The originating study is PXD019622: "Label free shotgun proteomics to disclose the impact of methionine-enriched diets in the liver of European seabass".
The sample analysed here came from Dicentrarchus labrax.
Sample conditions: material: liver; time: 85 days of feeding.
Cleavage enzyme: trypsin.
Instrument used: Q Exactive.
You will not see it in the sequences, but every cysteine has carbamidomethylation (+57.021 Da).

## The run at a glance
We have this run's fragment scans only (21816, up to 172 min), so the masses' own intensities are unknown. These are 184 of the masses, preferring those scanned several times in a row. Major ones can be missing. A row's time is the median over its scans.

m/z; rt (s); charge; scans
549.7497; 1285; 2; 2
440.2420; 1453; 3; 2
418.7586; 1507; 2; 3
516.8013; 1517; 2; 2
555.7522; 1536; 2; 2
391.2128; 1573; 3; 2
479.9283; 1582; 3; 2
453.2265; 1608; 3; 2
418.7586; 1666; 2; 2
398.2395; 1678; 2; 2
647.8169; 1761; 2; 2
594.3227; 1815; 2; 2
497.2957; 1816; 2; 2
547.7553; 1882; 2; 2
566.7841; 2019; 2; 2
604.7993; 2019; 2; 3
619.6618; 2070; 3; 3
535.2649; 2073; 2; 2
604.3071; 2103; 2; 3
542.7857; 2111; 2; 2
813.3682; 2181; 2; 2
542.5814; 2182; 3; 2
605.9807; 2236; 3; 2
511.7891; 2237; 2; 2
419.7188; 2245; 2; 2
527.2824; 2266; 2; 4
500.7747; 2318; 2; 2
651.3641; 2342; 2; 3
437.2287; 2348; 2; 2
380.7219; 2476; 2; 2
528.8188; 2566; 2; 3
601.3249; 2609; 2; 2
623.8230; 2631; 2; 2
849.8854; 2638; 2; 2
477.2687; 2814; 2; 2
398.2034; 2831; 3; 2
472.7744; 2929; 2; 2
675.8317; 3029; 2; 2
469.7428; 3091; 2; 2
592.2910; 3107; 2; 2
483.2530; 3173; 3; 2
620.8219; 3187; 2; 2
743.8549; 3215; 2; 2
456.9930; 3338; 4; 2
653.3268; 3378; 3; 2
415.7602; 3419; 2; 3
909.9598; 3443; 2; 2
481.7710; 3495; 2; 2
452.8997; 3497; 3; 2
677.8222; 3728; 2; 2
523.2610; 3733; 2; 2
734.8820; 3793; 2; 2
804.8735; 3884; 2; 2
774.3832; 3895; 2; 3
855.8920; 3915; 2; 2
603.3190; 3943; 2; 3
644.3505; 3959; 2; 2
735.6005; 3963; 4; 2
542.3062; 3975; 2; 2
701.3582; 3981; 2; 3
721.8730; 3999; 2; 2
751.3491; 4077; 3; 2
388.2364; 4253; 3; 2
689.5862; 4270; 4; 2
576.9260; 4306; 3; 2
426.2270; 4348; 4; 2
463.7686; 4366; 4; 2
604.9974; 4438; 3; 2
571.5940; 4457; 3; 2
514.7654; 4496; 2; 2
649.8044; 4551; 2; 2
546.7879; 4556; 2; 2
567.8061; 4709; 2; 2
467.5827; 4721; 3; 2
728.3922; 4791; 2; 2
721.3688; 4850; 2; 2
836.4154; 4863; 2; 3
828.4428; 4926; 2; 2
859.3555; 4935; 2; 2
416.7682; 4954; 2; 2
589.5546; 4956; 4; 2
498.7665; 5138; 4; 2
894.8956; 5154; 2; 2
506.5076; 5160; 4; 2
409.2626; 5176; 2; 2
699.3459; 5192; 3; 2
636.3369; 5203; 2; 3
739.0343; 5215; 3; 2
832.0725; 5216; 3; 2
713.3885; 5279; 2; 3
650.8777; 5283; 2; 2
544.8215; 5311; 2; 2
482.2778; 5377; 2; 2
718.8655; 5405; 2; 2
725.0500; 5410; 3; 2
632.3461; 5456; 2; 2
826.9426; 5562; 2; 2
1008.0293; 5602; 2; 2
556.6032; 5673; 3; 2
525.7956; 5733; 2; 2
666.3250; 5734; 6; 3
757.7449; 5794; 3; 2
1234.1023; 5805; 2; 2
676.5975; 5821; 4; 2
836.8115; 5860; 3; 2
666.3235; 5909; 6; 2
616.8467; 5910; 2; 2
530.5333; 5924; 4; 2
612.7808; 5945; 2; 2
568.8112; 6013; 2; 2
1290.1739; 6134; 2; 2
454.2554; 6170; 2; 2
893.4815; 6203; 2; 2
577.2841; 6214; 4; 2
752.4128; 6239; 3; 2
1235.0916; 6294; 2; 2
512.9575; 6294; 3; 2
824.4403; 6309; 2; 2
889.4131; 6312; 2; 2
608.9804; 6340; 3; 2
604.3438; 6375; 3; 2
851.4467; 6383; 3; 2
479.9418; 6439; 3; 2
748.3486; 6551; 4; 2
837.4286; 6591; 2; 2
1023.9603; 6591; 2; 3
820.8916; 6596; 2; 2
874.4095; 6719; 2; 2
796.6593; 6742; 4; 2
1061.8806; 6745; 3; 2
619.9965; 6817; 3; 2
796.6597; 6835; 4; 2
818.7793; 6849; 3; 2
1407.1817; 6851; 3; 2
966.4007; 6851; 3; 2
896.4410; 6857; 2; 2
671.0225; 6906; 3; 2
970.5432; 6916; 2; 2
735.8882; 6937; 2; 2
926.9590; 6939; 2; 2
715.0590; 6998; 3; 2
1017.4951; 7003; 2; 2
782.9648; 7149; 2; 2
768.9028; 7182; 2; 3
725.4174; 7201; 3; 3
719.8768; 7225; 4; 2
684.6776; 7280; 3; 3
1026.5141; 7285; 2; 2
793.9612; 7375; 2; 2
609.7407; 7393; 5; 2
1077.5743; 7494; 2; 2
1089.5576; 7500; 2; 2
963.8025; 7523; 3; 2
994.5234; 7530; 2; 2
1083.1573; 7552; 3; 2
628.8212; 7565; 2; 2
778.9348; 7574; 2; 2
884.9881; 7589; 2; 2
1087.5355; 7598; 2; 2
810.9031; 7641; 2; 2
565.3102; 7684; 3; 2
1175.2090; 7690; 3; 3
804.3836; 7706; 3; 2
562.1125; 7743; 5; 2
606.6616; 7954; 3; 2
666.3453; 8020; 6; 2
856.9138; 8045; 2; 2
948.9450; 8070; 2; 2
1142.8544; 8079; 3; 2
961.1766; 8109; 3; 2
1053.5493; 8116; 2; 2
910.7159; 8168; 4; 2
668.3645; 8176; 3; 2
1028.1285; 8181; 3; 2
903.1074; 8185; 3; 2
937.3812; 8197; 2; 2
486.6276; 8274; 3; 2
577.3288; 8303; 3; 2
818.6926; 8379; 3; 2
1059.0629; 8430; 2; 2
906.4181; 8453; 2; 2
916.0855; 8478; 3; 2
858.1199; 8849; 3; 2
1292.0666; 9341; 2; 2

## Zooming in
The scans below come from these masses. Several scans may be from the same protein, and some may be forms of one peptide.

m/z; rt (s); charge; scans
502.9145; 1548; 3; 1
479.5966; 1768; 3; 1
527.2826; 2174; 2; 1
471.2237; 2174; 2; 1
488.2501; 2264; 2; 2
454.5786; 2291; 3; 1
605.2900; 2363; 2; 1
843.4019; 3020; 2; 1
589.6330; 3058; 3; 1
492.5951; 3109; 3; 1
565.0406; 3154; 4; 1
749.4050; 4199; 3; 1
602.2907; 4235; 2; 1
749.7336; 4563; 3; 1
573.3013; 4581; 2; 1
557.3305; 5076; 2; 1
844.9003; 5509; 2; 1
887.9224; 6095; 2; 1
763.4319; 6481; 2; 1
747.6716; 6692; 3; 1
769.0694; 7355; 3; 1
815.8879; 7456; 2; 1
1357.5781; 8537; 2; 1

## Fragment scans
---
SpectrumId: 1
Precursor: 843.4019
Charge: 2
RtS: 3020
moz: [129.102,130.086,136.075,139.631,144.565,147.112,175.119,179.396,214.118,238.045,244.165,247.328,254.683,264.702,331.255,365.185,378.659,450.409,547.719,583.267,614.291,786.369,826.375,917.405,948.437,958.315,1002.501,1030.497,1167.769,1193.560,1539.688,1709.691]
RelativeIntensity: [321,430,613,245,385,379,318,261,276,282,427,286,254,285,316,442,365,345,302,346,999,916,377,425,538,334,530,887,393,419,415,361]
Interpretation: RTVEGQDMLYQSMK
Confidence: fairly confident, 90%
From: AP complex subunit beta (ap1b1, A0A8C4IGX0)
Fragment matches:
147.112 y(1)
365.185 y(3)
786.369 b(7)
917.405 b(8)
1030.497 b(9)
1193.560 b(10)
1539.688 b(13)
129.102 y(1)-H2O
130.086 y(1)-NH3
1002.501 a(9)
136.075 Imm-Y

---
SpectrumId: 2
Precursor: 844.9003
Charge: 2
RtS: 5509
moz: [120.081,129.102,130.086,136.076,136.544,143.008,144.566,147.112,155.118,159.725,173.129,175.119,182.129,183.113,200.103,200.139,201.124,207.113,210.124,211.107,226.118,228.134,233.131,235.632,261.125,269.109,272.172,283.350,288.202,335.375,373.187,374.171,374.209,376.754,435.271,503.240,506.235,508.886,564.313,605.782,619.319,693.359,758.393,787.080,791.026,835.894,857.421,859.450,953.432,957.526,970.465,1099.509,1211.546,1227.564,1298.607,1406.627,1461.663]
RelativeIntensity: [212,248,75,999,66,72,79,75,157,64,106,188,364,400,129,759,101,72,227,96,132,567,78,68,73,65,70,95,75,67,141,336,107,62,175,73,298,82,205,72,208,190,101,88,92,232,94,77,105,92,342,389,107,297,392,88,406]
Interpretation: QVYAQENYEEFLR
Confidence: confident, 99%
From: Cytosolic fatty-acid binding proteins domain-containing protein (A0A8C4E9B1)
Fragment matches:
175.119 y(1)
288.202 y(2)
435.271 y(3)
564.313 y(4)
693.359 y(5)
970.465 y(7)
1099.509 y(8)
1227.564 y(9)
1298.607 y(10)
1461.663 y(11)
228.134 b(2)
953.432 y(7)-NH3
210.124 b(2)-H2O
211.107 b(2)-NH3
373.187 b(3)-H2O
374.171 b(3)-NH3
200.139 a(2)
835.894 precursor-H2O(2+)
200.103 AQ internal
120.081 Imm-F
136.076 Imm-Y

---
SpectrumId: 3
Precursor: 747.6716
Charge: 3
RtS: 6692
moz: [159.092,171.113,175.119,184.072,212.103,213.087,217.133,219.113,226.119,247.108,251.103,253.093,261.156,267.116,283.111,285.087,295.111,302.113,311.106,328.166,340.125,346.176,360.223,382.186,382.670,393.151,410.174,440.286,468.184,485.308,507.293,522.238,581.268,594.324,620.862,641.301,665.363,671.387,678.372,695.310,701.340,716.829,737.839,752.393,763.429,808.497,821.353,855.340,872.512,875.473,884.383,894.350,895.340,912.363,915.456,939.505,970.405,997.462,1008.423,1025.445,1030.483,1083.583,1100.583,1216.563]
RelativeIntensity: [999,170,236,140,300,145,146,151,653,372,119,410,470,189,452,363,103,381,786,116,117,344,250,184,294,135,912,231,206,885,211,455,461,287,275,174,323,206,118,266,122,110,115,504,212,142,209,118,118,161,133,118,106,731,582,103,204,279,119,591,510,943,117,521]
Interpretation: DHSAGLNCGIWDYSASFVNK
Confidence: confident, 99%
From: malate synthase (A0A8C4DS55)
Fragment matches:
261.156 y(2)
360.223 y(3)
507.293 y(4)
594.324 y(5)
665.363 y(6)
752.393 y(7)
915.456 y(8)
1030.483 y(9)
1216.563 y(10)
253.093 b(2)
340.125 b(3)
468.184 b(5)
581.268 b(6)
695.310 b(7)
855.340 b(8)
912.363 b(9)
1025.445 b(10)
393.151 b(4)-H2O
894.350 b(9)-H2O
895.340 b(9)-NH3
1008.423 b(10)-NH3
171.113 GL internal
251.103 YS internal
302.113 WD internal
159.092 Imm-W

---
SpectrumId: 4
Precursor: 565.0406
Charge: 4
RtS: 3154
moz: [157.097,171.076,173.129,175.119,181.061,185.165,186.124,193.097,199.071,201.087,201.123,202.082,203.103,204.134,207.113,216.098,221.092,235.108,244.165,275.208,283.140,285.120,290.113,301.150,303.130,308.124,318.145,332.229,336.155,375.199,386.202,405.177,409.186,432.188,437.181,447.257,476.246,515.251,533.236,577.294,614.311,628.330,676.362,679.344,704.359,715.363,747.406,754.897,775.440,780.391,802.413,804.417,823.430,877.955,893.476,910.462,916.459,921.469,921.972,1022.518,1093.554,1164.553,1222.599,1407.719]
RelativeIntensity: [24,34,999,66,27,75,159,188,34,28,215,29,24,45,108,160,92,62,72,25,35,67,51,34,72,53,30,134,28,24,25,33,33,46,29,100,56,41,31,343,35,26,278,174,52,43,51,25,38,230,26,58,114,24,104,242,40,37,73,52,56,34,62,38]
Interpretation: TVTNSFTVGKEAEITTMDGKK
Confidence: confident, 99%
From: Cytosolic fatty-acid binding proteins domain-containing protein (A0A8C4E9B1)
Fragment matches:
275.208 y(2)
332.229 y(3)
447.257 y(4)
679.344 y(6)
780.391 y(7)
893.476 y(8)
1022.518 y(9)
1093.554 y(10)
1222.599 y(11)
1407.719 y(13)
704.359 y(13)(2+)
804.417 y(15)(2+)
877.955 y(16)(2+)
921.469 y(17)(2+)
201.123 b(2)
173.129 a(2)
157.097 VG internal
186.124 GK internal
201.087 EA internal
202.082 NS internal
203.103 TT internal
207.113 SF-CO internal
216.098 TN internal
235.108 SF internal
285.120 TNS-H2O internal
301.150 DGK internal
303.130 TNS internal
318.145 SFT-H2O internal
336.155 SFT internal
386.202 GKEA internal
432.188 MDGK internal
921.972 y(17)(2+) isotope
Another precursor seems to contribute: GYSFVTTAER (2+), giving y(1) 175.119, b(2) 221.092, b(3) 308.124, y(3) 375.199, y(4) 476.246, y(5) 577.294, y(6) 676.362, y(7) 823.430, y(8) 910.462

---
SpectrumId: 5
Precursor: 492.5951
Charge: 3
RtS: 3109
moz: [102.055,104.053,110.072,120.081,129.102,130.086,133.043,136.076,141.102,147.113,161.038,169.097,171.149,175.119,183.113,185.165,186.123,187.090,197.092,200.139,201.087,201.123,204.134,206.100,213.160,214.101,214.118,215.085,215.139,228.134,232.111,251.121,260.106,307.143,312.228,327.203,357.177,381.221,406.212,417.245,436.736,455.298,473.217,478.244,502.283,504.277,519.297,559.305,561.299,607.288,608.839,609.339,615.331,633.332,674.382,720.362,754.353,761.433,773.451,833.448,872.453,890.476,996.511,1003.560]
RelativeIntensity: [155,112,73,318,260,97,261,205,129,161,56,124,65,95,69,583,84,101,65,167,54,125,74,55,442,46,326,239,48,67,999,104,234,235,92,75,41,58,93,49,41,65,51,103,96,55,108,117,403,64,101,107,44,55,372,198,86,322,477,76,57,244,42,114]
Interpretation: CVVNLEGGKLVCK
Confidence: confident, 99%
From: Cytosolic fatty-acid binding proteins domain-containing protein (A0A8C4E9B1)
Fragment matches:
147.113 y(1)
307.143 y(2)
406.212 y(3)
519.297 y(4)
761.433 y(7)
381.221 y(7)(2+)
890.476 y(8)
1003.560 y(9)
502.283 y(9)(2+)
559.305 y(10)(2+)
608.839 y(11)(2+)
260.106 b(2)
473.217 b(4)
129.102 y(1)-H2O
130.086 y(1)-NH3
436.736 y(8)-H2O(2+)
754.353 b(7)-H2O
133.043 a(1)
232.111 a(2)
327.203 VNL internal
357.177 NLE internal
102.055 Imm-E
609.339 y(11)(2+) isotope
Another precursor seems to contribute: LVVLGSGGVGK (2+), giving y(2) 204.134, b(2) 213.160, b(3) 312.228, y(5) 417.245, y(6) 504.277, y(7) 561.299, y(8) 674.382, y(9) 773.451

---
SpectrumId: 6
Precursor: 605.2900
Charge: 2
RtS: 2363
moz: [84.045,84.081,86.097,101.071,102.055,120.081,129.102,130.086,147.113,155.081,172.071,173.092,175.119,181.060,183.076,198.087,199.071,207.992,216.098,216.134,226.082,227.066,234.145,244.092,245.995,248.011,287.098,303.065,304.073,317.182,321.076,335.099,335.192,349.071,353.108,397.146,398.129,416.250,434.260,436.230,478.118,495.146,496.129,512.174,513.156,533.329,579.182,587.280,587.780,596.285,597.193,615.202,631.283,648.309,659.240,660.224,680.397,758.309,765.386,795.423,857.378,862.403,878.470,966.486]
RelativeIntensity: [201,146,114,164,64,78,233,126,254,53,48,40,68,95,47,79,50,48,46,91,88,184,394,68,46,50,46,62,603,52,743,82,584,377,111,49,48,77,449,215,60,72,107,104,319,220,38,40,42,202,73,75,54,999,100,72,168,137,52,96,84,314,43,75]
Interpretation: QN(deam)GNDFVVTSK
Confidence: confident, 99%
From: Cytosolic fatty-acid binding proteins domain-containing protein (A0A8C4E9B1)
Fragment matches:
147.113 y(1)
234.145 y(2)
335.192 y(3)
434.260 y(4)
533.329 y(5)
680.397 y(6)
795.423 y(7)
966.486 y(9)
244.092 b(2)
129.102 y(1)-H2O
130.086 y(1)-NH3
216.134 y(2)-H2O
317.182 y(3)-H2O
416.250 y(4)-H2O
226.082 b(2)-H2O
227.066 b(2)-NH3
397.146 b(4)-H2O
398.129 b(4)-NH3
512.174 b(5)-H2O
513.156 b(5)-NH3
659.240 b(6)-H2O
660.224 b(6)-NH3
758.309 b(7)-H2O
857.378 b(8)-H2O
101.071 a(1)
216.098 a(2)
596.285 precursor-H2O(2+)
172.071 GN internal
287.098 N(deam)GN internal
84.045 Imm-Q-NH3
84.081 Imm-K-NH3
120.081 Imm-F

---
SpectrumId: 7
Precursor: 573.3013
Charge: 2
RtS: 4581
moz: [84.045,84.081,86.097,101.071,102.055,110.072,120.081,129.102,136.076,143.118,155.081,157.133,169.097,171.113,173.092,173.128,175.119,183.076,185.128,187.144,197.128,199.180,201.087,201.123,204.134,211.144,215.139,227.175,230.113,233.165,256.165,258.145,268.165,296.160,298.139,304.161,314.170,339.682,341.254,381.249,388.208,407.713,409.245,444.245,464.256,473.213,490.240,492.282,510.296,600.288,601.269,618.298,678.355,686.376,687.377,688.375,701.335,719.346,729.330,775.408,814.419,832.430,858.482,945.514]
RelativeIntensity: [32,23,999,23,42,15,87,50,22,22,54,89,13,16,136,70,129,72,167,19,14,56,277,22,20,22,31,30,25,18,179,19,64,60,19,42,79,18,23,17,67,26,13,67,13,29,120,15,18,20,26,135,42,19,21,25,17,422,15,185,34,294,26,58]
Interpretation: EAILTQWER
Confidence: confident, 99%
From: Flavin-containing monooxygenase (A0A8C4GFU2) (or a close relative)
Fragment matches:
175.119 y(1)
304.161 y(2)
490.240 y(3)
618.298 y(4)
719.346 y(5)
832.430 y(6)
945.514 y(7)
201.087 b(2)
314.170 b(3)
473.213 y(3)-NH3
600.288 y(4)-H2O
601.269 y(4)-NH3
701.335 y(5)-H2O
814.419 y(6)-H2O
407.713 y(6)-H2O(2+)
464.256 y(7)-H2O(2+)
183.076 b(2)-H2O
296.160 b(3)-H2O
409.245 b(4)-H2O
510.296 b(5)-H2O
102.055 a(1)
173.092 a(2)
157.133 AI-CO internal
185.128 AI internal
187.144 LT-CO internal
197.128 LT-H2O internal
199.180 IL-CO internal
215.139 LT internal
227.175 IL internal
230.113 TQ internal
84.045 Imm-E-H2O
86.097 Imm-L/I
101.071 Imm-Q

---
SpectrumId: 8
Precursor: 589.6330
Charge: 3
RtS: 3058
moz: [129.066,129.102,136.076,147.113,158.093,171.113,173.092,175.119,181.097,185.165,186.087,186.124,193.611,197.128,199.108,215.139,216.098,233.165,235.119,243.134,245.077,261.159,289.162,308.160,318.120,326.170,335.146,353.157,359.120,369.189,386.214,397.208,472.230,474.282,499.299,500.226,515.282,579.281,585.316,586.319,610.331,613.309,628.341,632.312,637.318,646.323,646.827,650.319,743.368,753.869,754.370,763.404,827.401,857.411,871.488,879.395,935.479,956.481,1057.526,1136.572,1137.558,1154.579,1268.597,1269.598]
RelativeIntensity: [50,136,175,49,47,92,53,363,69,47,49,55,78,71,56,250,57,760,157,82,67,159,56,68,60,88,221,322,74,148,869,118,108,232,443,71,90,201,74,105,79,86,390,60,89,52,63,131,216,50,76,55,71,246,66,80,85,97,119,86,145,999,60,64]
Interpretation: LFSQHPTVNDELPNR
Confidence: confident, 99%
From: Flavin-containing monooxygenase (A0A8C4GFU2)
Fragment matches:
175.119 y(1)
289.162 y(2)
386.214 y(3)
193.611 y(3)(2+)
499.299 y(4)
628.341 y(5)
743.368 y(6)
857.411 y(7)
956.481 y(8)
1057.526 y(9)
1154.579 y(10)
646.323 y(11)(2+)
753.869 y(13)(2+)
827.401 y(14)(2+)
261.159 b(2)
613.309 b(5)
1268.597 b(11)
158.093 y(1)-NH3
369.189 y(3)-NH3
610.331 y(5)-H2O
1136.572 y(10)-H2O
1137.558 y(10)-NH3
637.318 y(11)-H2O(2+)
233.165 a(2)
585.316 a(5)
171.113 PT-CO internal
181.097 PT-H2O internal
199.108 PT internal
215.139 EL-CO internal
216.098 SQ internal
235.119 HP internal
243.134 EL internal
245.077 DE internal
335.146 SQH-H2O internal
353.157 SQH internal
359.120 NDE internal
500.226 FSQH internal
646.827 y(11)(2+) isotope
754.370 y(13)(2+) isotope
1269.598 b(11) isotope

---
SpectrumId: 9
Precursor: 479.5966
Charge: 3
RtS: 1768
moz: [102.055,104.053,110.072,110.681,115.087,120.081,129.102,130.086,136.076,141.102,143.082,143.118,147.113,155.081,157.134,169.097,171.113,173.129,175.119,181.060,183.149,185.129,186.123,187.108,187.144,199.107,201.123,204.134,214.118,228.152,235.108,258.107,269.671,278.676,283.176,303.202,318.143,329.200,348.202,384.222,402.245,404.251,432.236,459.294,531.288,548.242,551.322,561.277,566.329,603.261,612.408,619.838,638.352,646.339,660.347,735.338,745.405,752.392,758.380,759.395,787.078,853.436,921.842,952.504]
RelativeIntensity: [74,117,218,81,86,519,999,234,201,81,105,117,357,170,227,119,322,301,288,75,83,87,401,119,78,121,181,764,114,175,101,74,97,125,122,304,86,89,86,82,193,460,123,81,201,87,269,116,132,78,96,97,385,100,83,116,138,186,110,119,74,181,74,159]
Interpretation: TPGKTVTNSFTVGK
Confidence: confident, 99%
From: Cytosolic fatty-acid binding proteins domain-containing protein (A0A8C4E9B1)
Fragment matches:
147.113 y(1)
204.134 y(2)
303.202 y(3)
404.251 y(4)
551.322 y(5)
638.352 y(6)
752.392 y(7)
853.436 y(8)
952.504 y(9)
619.838 y(12)(2+)
199.107 b(2)
384.222 b(4)
129.102 y(1)-H2O
130.086 y(1)-NH3
186.123 y(2)-H2O
187.108 y(2)-NH3
566.329 b(6)-H2O
171.113 a(2)
155.081 PG internal
173.129 TV-CO internal
201.123 TV internal
235.108 SF internal
283.176 PGK internal
120.081 Imm-F

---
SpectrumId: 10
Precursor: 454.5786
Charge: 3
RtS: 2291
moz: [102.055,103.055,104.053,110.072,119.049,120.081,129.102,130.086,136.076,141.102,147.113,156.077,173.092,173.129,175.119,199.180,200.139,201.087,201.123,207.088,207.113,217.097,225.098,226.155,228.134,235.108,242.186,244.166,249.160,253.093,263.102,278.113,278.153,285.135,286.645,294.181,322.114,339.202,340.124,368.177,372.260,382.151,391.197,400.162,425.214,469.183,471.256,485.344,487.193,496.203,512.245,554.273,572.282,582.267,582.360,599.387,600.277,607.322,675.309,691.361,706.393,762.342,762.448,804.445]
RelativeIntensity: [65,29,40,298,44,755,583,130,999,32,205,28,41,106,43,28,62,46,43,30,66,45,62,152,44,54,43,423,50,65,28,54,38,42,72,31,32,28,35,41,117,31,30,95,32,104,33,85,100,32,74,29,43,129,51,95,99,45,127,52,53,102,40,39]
Interpretation: FDHSLYNLKPK
Confidence: confident, 99%
From: Flavin-containing monooxygenase (A0A8C4GFU2)
Fragment matches:
147.113 y(1)
244.166 y(2)
372.260 y(3)
485.344 y(4)
599.387 y(5)
762.448 y(6)
263.102 b(2)
400.162 b(3)
487.193 b(4)
600.277 b(5)
129.102 y(1)-H2O
130.086 y(1)-NH3
226.155 y(2)-H2O
582.360 y(5)-NH3
382.151 b(3)-H2O
469.183 b(4)-H2O
582.267 b(5)-H2O
235.108 a(2)
572.282 a(5)
173.129 SL-CO internal
200.139 NL-CO internal
201.123 SL internal
207.088 HS-H2O internal
225.098 HS internal
228.134 NL internal
242.186 LK internal
253.093 DH internal
278.113 YN internal
322.114 DHS-H2O internal
340.124 DHS internal
391.197 LYN internal
110.072 Imm-H
120.081 Imm-F
136.076 Imm-Y

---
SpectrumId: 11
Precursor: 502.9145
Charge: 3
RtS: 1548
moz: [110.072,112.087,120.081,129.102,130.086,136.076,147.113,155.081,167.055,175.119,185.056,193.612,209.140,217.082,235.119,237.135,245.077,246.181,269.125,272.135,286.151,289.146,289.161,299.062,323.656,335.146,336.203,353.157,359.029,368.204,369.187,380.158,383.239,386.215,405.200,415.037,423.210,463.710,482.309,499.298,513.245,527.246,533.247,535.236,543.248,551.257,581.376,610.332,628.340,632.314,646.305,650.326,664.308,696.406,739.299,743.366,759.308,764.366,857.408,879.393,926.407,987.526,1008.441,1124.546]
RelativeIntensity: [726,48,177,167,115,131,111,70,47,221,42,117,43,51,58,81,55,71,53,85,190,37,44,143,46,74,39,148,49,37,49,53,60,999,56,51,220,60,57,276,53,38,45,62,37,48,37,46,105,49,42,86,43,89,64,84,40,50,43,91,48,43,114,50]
Compared with scan 8, this peptide measures about 260.16 Da lighter. The peaks in common include scan 8's y(1), y(2), y(3), y(3)(2+), y(4), y(5), y(6) and y(7). Moved by the same mass: scan 8's b(5) to 353.157 (b(3) here), b(11) to 1008.441 (b(9) here).
Interpretation: SQHPTVNDELPNR
Confidence: confident, 99%
From: Flavin-containing monooxygenase (A0A8C4GFU2)
Fragment matches:
175.119 y(1)
289.161 y(2)
386.215 y(3)
193.612 y(3)(2+)
499.298 y(4)
628.340 y(5)
743.366 y(6)
857.408 y(7)
353.157 b(3)
551.257 b(5)
650.326 b(6)
764.366 b(7)
879.393 b(8)
1008.441 b(9)
272.135 y(2)-NH3
368.204 y(3)-H2O
369.187 y(3)-NH3
610.332 y(5)-H2O
335.146 b(3)-H2O
533.247 b(5)-H2O
632.314 b(6)-H2O
217.082 DE-CO internal
235.119 HP internal
245.077 DE internal
527.246 PTVND internal
110.072 Imm-H
112.087 Imm-R-NH3

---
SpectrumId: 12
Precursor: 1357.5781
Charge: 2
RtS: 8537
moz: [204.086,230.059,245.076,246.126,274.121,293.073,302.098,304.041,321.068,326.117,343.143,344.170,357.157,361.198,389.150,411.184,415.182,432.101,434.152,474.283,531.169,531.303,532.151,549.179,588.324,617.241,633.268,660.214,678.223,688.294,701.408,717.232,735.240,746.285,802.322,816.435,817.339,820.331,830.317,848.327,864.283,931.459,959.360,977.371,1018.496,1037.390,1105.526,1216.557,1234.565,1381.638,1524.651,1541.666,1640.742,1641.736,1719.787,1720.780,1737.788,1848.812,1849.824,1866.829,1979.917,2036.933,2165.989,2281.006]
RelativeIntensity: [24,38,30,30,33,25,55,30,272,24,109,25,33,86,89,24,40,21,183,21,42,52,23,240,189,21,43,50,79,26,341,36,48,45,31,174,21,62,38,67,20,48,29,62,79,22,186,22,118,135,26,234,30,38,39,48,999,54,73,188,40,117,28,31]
Interpretation: CCLDEGLEPVCFESSDDIGGLWR
Confidence: confident, 99%
From: Flavin-containing monooxygenase (A0A8C4GFU2)
Fragment matches:
361.198 y(2)
474.283 y(3)
531.303 y(4)
588.324 y(5)
701.408 y(6)
816.435 y(7)
931.459 y(8)
1018.496 y(9)
1105.526 y(10)
1234.565 y(11)
1381.638 y(12)
1541.666 y(13)
1640.742 y(14)
1737.788 y(15)
1866.829 y(16)
1979.917 y(17)
2036.933 y(18)
2165.989 y(19)
2281.006 y(20)
321.068 b(2)
434.152 b(3)
549.179 b(4)
678.223 b(5)
735.240 b(6)
848.327 b(7)
977.371 b(8)
344.170 y(2)-NH3
1216.557 y(11)-H2O
1524.651 y(13)-NH3
1719.787 y(15)-H2O
1848.812 y(16)-H2O
531.169 b(4)-H2O
660.214 b(5)-H2O
717.232 b(6)-H2O
830.317 b(7)-H2O
959.360 b(8)-H2O
293.073 a(2)
820.331 a(7)
245.076 DE internal
246.126 CL-CO internal
274.121 CL internal
302.098 DEG internal
357.157 PVC internal
389.150 CLD internal
415.182 LDEG internal
633.268 PVCFE internal
1641.736 y(14) isotope
1720.780 y(15)-H2O isotope
1849.824 y(16)-H2O isotope

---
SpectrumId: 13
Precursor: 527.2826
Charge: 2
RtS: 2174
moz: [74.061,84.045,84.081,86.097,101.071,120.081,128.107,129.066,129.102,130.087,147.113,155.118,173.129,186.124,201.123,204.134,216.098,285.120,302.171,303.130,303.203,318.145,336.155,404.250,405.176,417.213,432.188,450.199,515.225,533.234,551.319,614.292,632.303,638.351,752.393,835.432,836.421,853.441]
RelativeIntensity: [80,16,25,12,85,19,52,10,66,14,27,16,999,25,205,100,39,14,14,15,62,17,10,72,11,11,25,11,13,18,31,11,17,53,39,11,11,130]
Against scan 9, this peptide measures about 383.22 Da lighter. The peaks in common include that scan's y(1), y(2), y(3), y(4), y(5), y(6), y(7) and y(8).
Interpretation: TVTNSFTVGK
Confidence: confident, 99%
From: Cytosolic fatty-acid binding proteins domain-containing protein (A0A8C4E9B1)
Fragment matches:
147.113 y(1)
204.134 y(2)
303.203 y(3)
404.250 y(4)
551.319 y(5)
638.351 y(6)
752.393 y(7)
853.441 y(8)
201.123 b(2)
302.171 b(3)
129.102 y(1)-H2O
130.087 y(1)-NH3
186.124 y(2)-H2O
835.432 y(8)-H2O
836.421 y(8)-NH3
632.303 b(6)-H2O
74.061 a(1)
173.129 a(2)
216.098 TN internal
285.120 TNS-H2O internal
303.130 TNS internal
318.145 SFT-H2O internal
336.155 SFT internal
450.199 TNSF internal
84.081 Imm-K-NH3
120.081 Imm-F

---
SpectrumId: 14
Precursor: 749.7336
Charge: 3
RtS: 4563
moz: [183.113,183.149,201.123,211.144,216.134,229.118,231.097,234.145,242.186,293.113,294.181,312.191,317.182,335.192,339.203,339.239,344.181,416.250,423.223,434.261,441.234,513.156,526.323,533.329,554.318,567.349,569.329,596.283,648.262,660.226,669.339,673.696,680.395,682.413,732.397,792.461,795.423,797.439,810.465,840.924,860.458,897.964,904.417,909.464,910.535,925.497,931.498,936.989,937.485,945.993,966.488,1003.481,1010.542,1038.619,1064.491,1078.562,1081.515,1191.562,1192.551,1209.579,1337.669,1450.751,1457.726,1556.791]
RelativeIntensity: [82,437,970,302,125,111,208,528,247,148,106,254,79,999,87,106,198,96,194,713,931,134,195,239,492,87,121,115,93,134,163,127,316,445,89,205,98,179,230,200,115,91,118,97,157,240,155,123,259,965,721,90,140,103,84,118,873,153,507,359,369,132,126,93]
Against scan 6, this peptide measures about 1037.61 Da heavier. The peaks in common include that scan's y(2), y(3), y(4), y(5), y(6), y(7) and y(9).
Interpretation: DIKPITEIKQN(deam)GNDFVVTSK
Confidence: confident, 99%
From: Cytosolic fatty-acid binding proteins domain-containing protein (A0A8C4E9B1)
Fragment matches:
234.145 y(2)
335.192 y(3)
434.261 y(4)
533.329 y(5)
680.395 y(6)
795.423 y(7)
909.464 y(8)
966.488 y(9)
1081.515 y(10)
1209.579 y(11)
1337.669 y(12)
669.339 y(12)(2+)
1450.751 y(13)
840.924 y(15)(2+)
945.993 y(17)(2+)
673.696 y(18)(3+)
229.118 b(2)
567.349 b(5)
797.439 b(7)
1038.619 b(9)
216.134 y(2)-H2O
317.182 y(3)-H2O
416.250 y(4)-H2O
1064.491 y(10)-NH3
1191.562 y(11)-H2O
1192.551 y(11)-NH3
596.283 y(11)-H2O(2+)
936.989 y(17)-H2O(2+)
937.485 y(17)-NH3(2+)
339.203 b(3)-H2O
201.123 a(2)
183.149 PI-CO internal
211.144 PI internal
231.097 TE internal
242.186 IK internal
294.181 PIT-H2O internal
312.191 PIT internal
339.239 IKP internal
344.181 ITE internal
441.234 PITE internal
554.318 PITEI internal
682.413 PITEIK internal

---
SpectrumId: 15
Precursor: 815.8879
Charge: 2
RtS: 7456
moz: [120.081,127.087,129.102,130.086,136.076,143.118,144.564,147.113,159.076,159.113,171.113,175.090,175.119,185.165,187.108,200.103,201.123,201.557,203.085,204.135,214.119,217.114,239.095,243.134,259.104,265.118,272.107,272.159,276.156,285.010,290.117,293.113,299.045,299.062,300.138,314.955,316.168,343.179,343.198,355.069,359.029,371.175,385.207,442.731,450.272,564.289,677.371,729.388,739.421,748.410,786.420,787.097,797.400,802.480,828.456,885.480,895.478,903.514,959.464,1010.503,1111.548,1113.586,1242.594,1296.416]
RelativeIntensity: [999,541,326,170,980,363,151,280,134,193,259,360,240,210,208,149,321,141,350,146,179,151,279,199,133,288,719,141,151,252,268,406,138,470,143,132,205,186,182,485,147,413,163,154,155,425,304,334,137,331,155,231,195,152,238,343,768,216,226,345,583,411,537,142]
Interpretation: AMSVMTDFAIQFNR
Confidence: confident, 99%
From: AP complex subunit beta (ap1b1, A0A8C4IGX0)
Fragment matches:
175.119 y(1)
564.289 y(4)
677.371 y(5)
748.410 y(6)
895.478 y(7)
1010.503 y(8)
1111.548 y(9)
1242.594 y(10)
203.085 b(2)
290.117 b(3)
272.107 b(3)-H2O
371.175 b(4)-H2O
175.090 a(2)
120.081 Imm-F

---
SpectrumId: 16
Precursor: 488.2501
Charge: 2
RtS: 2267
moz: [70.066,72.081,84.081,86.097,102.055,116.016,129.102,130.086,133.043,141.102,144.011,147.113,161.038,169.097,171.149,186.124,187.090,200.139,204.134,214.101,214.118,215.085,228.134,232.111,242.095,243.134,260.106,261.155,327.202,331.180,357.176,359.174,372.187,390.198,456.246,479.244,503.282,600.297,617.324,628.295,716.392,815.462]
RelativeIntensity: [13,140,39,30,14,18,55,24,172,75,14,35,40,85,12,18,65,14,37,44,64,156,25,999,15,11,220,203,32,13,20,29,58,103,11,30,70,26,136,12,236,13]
Compared with scan 5, this peptide measures about 500.28 Da lighter. Shared peaks include that scan's b(2) and y(1). Shifted by that mass: scan 5's y(7) to 261.155 (y(3) here), y(8) to 390.198 (y(4) here), y(9) to 503.282 (y(5) here).
Interpretation: CVVNLEGGK
Confidence: confident, 99%
From: Cytosolic fatty-acid binding proteins domain-containing protein (A0A8C4E9B1)
Fragment matches:
147.113 y(1)
204.134 y(2)
261.155 y(3)
390.198 y(4)
503.282 y(5)
617.324 y(6)
716.392 y(7)
815.462 y(8)
260.106 b(2)
359.174 b(3)
129.102 y(1)-H2O
130.086 y(1)-NH3
186.124 y(2)-H2O
372.187 y(4)-H2O
187.090 y(4)-NH3(2+)
600.297 y(6)-NH3
242.095 b(2)-H2O
133.043 a(1)
232.111 a(2)
331.180 a(3)
479.244 precursor-H2O(2+)
200.139 NL-CO internal
214.118 VN internal
228.134 NL internal
243.134 LE internal
327.202 VNL internal
357.176 NLE internal
456.246 VNLE internal
72.081 Imm-V
84.081 Imm-K-NH3
86.097 Imm-L/I
102.055 Imm-E

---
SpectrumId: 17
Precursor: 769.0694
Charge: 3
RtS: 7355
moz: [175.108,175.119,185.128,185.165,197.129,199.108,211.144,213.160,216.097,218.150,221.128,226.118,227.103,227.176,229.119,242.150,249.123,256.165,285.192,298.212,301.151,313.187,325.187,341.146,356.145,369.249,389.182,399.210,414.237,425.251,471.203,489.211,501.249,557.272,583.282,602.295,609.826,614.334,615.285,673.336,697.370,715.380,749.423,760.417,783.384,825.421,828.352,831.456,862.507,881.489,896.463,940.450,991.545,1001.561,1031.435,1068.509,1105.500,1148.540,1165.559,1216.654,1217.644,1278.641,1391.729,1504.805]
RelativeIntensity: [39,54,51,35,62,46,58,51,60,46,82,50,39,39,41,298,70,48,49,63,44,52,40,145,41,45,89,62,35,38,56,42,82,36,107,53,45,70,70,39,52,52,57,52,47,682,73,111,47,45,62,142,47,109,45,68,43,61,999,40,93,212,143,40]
Interpretation: GALATGGMAALLLPQDPLSESHR
Confidence: confident, 99%
From: malate synthase (A0A8C4DS55)
Fragment matches:
175.119 y(1)
399.210 y(3)
615.285 y(5)
825.421 y(7)
940.450 y(8)
1068.509 y(9)
1165.559 y(10)
583.282 y(10)(2+)
1278.641 y(11)
1391.729 y(12)
1504.805 y(13)
242.150 b(3)
313.187 b(4)
414.237 b(5)
1148.540 y(10)-NH3
783.384 b(10)-H2O
896.463 b(11)-H2O
285.192 a(4)
185.128 AL internal
211.144 LP internal
216.097 TGG internal
226.118 PQ internal
227.176 LL internal
256.165 ALA internal
298.212 ALL internal
341.146 PQD internal
369.249 AALL internal
Another precursor seems to contribute: TTPYQVACGISQGLADNTVIAK (3+), giving y(2) 218.150, y(7) 760.417, y(8) 831.456, y(10) 1001.561, y(12) 1216.654

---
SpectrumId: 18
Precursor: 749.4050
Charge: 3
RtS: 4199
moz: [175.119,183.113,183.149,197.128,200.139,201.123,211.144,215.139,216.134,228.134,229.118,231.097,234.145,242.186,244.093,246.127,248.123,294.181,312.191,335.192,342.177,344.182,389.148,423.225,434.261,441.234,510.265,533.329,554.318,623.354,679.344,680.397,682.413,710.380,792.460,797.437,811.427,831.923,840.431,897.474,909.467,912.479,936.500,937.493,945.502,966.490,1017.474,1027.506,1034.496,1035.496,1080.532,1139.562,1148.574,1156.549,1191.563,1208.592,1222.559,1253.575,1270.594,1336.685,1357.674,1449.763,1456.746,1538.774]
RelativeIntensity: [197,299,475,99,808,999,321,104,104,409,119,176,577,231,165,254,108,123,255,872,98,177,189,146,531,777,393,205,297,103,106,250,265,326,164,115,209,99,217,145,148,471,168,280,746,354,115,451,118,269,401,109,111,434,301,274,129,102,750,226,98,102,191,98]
Against scan 14, the neutral mass is about 0.99 Da lighter. Recurring here: scan 14's b(7), y(2), y(3), y(4), y(5), y(6), y(8) and y(9). Moved by the same mass, divided by the ion's charge: that scan's y(10) to 1080.532, y(11) to 1208.592, y(12) to 1336.685, y(13) to 1449.763, y(15)(2+) to 840.431.
Interpretation: DIKPITEIKQNGNDFVVTSK
Confidence: confident, 99%
From: Cytosolic fatty-acid binding proteins domain-containing protein (A0A8C4E9B1)
Fragment matches:
234.145 y(2)
335.192 y(3)
434.261 y(4)
533.329 y(5)
680.397 y(6)
909.467 y(8)
966.490 y(9)
1080.532 y(10)
1208.592 y(11)
1336.685 y(12)
1449.763 y(13)
840.431 y(15)(2+)
945.502 y(17)(2+)
229.118 b(2)
797.437 b(7)
216.134 y(2)-H2O
1191.563 y(11)-NH3
831.923 y(15)-NH3(2+)
936.500 y(17)-H2O(2+)
201.123 a(2)
294.181 PIT-H2O internal
312.191 PIT internal
344.182 ITE internal
441.234 PITE internal
554.318 PITEI internal
682.413 PITEIK internal

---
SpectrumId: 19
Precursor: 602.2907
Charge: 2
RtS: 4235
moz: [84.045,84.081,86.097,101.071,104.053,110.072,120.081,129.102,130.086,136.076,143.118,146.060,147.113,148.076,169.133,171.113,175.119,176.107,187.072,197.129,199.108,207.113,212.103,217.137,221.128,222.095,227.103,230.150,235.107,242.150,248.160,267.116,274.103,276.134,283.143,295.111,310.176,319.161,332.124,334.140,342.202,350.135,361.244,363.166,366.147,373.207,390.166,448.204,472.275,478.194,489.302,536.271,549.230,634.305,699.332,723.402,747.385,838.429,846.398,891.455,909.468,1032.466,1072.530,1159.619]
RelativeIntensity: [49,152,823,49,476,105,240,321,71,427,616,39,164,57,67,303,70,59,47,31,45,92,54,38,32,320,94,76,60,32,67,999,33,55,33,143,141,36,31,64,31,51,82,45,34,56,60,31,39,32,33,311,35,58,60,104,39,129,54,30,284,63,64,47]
Interpretation: MYADSFQLTK
Confidence: confident, 99%
From: Flavin-containing monooxygenase (A0A8C4GFU2)
Fragment matches:
147.113 y(1)
248.160 y(2)
361.244 y(3)
489.302 y(4)
723.402 y(6)
838.429 y(7)
909.468 y(8)
1072.530 y(9)
295.111 b(2)
366.147 b(3)
129.102 y(1)-H2O
130.086 y(1)-NH3
230.150 y(2)-H2O
472.275 y(4)-NH3
310.176 y(5)-NH3(2+)
891.455 y(8)-H2O
267.116 a(2)
187.072 AD internal
207.113 YA-CO internal
235.107 YA internal
242.150 QL internal
274.103 ADS internal
276.134 FQ internal
350.135 YAD internal
363.166 SFQ internal
478.194 DSFQ internal
84.045 Imm-Q-NH3
84.081 Imm-K-NH3
86.097 Imm-L/I
101.071 Imm-Q
104.053 Imm-M
120.081 Imm-F
136.076 Imm-Y

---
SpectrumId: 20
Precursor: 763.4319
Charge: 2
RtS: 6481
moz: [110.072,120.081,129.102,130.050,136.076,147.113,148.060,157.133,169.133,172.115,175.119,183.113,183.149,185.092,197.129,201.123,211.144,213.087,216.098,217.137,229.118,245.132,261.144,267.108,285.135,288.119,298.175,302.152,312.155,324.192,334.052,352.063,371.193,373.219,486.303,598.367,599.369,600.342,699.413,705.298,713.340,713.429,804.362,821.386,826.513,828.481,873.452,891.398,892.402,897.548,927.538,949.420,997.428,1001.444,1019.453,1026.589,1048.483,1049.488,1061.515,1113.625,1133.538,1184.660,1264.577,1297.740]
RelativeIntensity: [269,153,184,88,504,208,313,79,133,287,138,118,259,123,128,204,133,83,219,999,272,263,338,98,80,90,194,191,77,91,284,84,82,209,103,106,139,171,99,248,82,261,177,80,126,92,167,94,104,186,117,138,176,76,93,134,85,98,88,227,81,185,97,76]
Interpretation: EVLASEALLNIPTR
Confidence: confident, 99%
From: CWF19-like protein 1 (cwf19l1, A0A8C4HAU5)
Fragment matches:
175.119 y(1)
373.219 y(3)
486.303 y(4)
600.342 y(5)
713.429 y(6)
826.513 y(7)
897.548 y(8)
1026.589 y(9)
1113.625 y(10)
1184.660 y(11)
1297.740 y(12)
229.118 b(2)
324.192 b(3)-H2O
201.123 a(2)
288.119 ASE internal

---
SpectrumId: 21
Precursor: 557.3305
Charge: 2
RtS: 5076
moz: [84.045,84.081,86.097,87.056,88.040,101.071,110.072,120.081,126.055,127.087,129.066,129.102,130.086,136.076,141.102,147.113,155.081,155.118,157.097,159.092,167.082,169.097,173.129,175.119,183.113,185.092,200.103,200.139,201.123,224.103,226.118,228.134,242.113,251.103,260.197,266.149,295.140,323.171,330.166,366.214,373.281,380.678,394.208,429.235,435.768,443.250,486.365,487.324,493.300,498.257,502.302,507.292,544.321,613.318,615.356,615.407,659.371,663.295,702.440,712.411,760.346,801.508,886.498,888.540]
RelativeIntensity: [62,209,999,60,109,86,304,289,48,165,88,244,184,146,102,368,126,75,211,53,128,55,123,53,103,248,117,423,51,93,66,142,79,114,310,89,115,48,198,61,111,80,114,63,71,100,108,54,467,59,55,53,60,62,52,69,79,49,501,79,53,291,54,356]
Interpretation: AGPSVSELILK
Confidence: confident, 99%
From: Histone H1 (A0A8P4GA94)
Fragment matches:
147.113 y(1)
260.197 y(2)
373.281 y(3)
486.365 y(4)
615.407 y(5)
702.440 y(6)
801.508 y(7)
888.540 y(8)
493.300 y(9)(2+)
129.066 b(2)
226.118 b(3)
129.102 y(1)-H2O
130.086 y(1)-NH3
435.768 y(8)-H2O(2+)
295.140 b(4)-H2O
394.208 b(5)-H2O
101.071 a(2)
127.087 GP-CO internal
155.081 GP internal
157.097 PS-CO internal
167.082 PS-H2O internal
185.092 PS internal
224.103 GPS-H2O internal
242.113 GPS internal
330.166 SEL internal
429.235 VSEL internal
443.250 SELI internal
613.318 PSVSEL internal
84.045 Imm-E-H2O
84.081 Imm-K-NH3
86.097 Imm-L/I

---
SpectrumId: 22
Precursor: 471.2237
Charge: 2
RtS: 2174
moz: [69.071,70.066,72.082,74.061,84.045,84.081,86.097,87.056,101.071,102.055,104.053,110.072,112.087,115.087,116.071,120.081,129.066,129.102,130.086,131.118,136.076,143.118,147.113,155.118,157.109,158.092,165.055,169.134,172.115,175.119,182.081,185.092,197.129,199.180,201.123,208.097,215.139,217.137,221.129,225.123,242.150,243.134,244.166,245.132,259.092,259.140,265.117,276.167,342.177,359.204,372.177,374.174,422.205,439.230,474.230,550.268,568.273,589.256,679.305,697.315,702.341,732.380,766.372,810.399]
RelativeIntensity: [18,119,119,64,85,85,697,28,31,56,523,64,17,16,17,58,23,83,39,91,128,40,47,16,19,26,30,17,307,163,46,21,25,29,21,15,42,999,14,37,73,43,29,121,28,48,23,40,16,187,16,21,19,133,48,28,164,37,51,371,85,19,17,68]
Interpretation: MLEEYTR
Confidence: confident, 99%
From: Dipeptidyl peptidase 3 (dpp3, A0A8C4DG59)
Fragment matches:
175.119 y(1)
276.167 y(2)
439.230 y(3)
568.273 y(4)
697.315 y(5)
810.399 y(6)
245.132 b(2)
374.174 b(3)
157.109 y(1)-H2O
158.092 y(1)-NH3
259.140 y(2)-NH3
422.205 y(3)-NH3
550.268 y(4)-H2O
679.305 y(5)-H2O
217.137 a(2)
215.139 LE-CO internal
225.123 LE-H2O internal
243.134 LE internal
259.092 EE internal
265.117 YT internal
372.177 LEE internal
74.061 Imm-T
84.045 Imm-E-H2O
86.097 Imm-L/I
102.055 Imm-E
104.053 Imm-M
112.087 Imm-R-NH3
136.076 Imm-Y

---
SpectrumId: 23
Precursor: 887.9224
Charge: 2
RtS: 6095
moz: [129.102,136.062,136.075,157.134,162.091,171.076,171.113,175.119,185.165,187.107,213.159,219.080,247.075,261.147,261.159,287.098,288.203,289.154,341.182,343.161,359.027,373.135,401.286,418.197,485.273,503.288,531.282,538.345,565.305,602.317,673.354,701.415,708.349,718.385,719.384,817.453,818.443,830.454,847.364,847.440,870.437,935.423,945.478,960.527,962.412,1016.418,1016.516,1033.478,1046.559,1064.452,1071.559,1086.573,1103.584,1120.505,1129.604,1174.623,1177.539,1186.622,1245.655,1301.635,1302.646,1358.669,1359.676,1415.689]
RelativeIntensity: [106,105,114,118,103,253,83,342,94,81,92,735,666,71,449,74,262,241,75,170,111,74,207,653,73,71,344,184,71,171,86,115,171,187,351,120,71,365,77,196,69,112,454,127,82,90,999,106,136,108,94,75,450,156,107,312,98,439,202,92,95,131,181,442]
Interpretation: no peptide assigned

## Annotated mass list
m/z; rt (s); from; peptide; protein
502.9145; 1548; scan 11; SQHPTVNDELPNR; Flavin-containing monooxygenase (A0A8C4GFU2)
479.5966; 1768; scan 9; TPGKTVTNSFTVGK; Cytosolic fatty-acid binding proteins domain-containing protein (A0A8C4E9B1)
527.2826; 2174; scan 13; TVTNSFTVGK; Cytosolic fatty-acid binding proteins domain-containing protein (A0A8C4E9B1)
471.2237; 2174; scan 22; MLEEYTR; dpp3
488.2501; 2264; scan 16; CVVNLEGGK; Cytosolic fatty-acid binding proteins domain-containing protein (A0A8C4E9B1)
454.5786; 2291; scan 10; FDHSLYNLKPK; Flavin-containing monooxygenase (A0A8C4GFU2)
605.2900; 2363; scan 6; QN(deam)GNDFVVTSK; Cytosolic fatty-acid binding proteins domain-containing protein (A0A8C4E9B1)
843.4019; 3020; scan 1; RTVEGQDMLYQSMK; ap1b1
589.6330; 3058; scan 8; LFSQHPTVNDELPNR; Flavin-containing monooxygenase (A0A8C4GFU2)
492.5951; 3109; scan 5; CVVNLEGGKLVCK; Cytosolic fatty-acid binding proteins domain-containing protein (A0A8C4E9B1)
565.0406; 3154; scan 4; TVTNSFTVGKEAEITTMDGKK; Cytosolic fatty-acid binding proteins domain-containing protein (A0A8C4E9B1)
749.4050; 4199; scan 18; DIKPITEIKQNGNDFVVTSK; Cytosolic fatty-acid binding proteins domain-containing protein (A0A8C4E9B1)
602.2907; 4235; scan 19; MYADSFQLTK; Flavin-containing monooxygenase (A0A8C4GFU2)
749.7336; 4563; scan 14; DIKPITEIKQN(deam)GNDFVVTSK; Cytosolic fatty-acid binding proteins domain-containing protein (A0A8C4E9B1)
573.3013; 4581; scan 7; EAILTQWER; Flavin-containing monooxygenase (A0A8C4GFU2) (or a close relative)
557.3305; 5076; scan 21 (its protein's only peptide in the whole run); AGPSVSELILK; Histone H1 (A0A8P4GA94) (rests on one peptide)
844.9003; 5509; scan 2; QVYAQENYEEFLR; Cytosolic fatty-acid binding proteins domain-containing protein (A0A8C4E9B1)
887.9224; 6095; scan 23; no label; -
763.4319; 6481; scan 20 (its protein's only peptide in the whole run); EVLASEALLNIPTR; cwf19l1 (rests on one peptide)
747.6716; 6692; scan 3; DHSAGLNCGIWDYSASFVNK; malate synthase (A0A8C4DS55)
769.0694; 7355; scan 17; GALATGGMAALLLPQDPLSESHR; malate synthase (A0A8C4DS55)
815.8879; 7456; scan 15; AMSVMTDFAIQFNR; ap1b1
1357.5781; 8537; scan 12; CCLDEGLEPVCFESSDDIGGLWR; Flavin-containing monooxygenase (A0A8C4GFU2)

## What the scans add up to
- Scans 1 and 15: 2 peptides of AP complex subunit beta (ap1b1, A0A8C4IGX0). These scans cover residues 811-824 and 944-957 of its 1002 residues.
- Scans 2, 4, 5, 6, 9, 13, 14, 16 and 18: 8 peptides of Cytosolic fatty-acid binding proteins domain-containing protein (A0A8C4E9B1). These scans cover residues 42-54, 68-112 and 115-127 of its 189 residues.
- Scans 3 and 17: 2 peptides of malate synthase (A0A8C4DS55). These scans cover residues 272-291 and 329-351 of its 553 residues.
- Scans 7, 8, 10, 11, 12 and 19: 6 peptides of Flavin-containing monooxygenase (A0A8C4GFU2). These scans cover residues 28-50, 101-110, 272-282, 285-299 and 494-502 of its 556 residues. 1 of the peptides could also come from a close relative.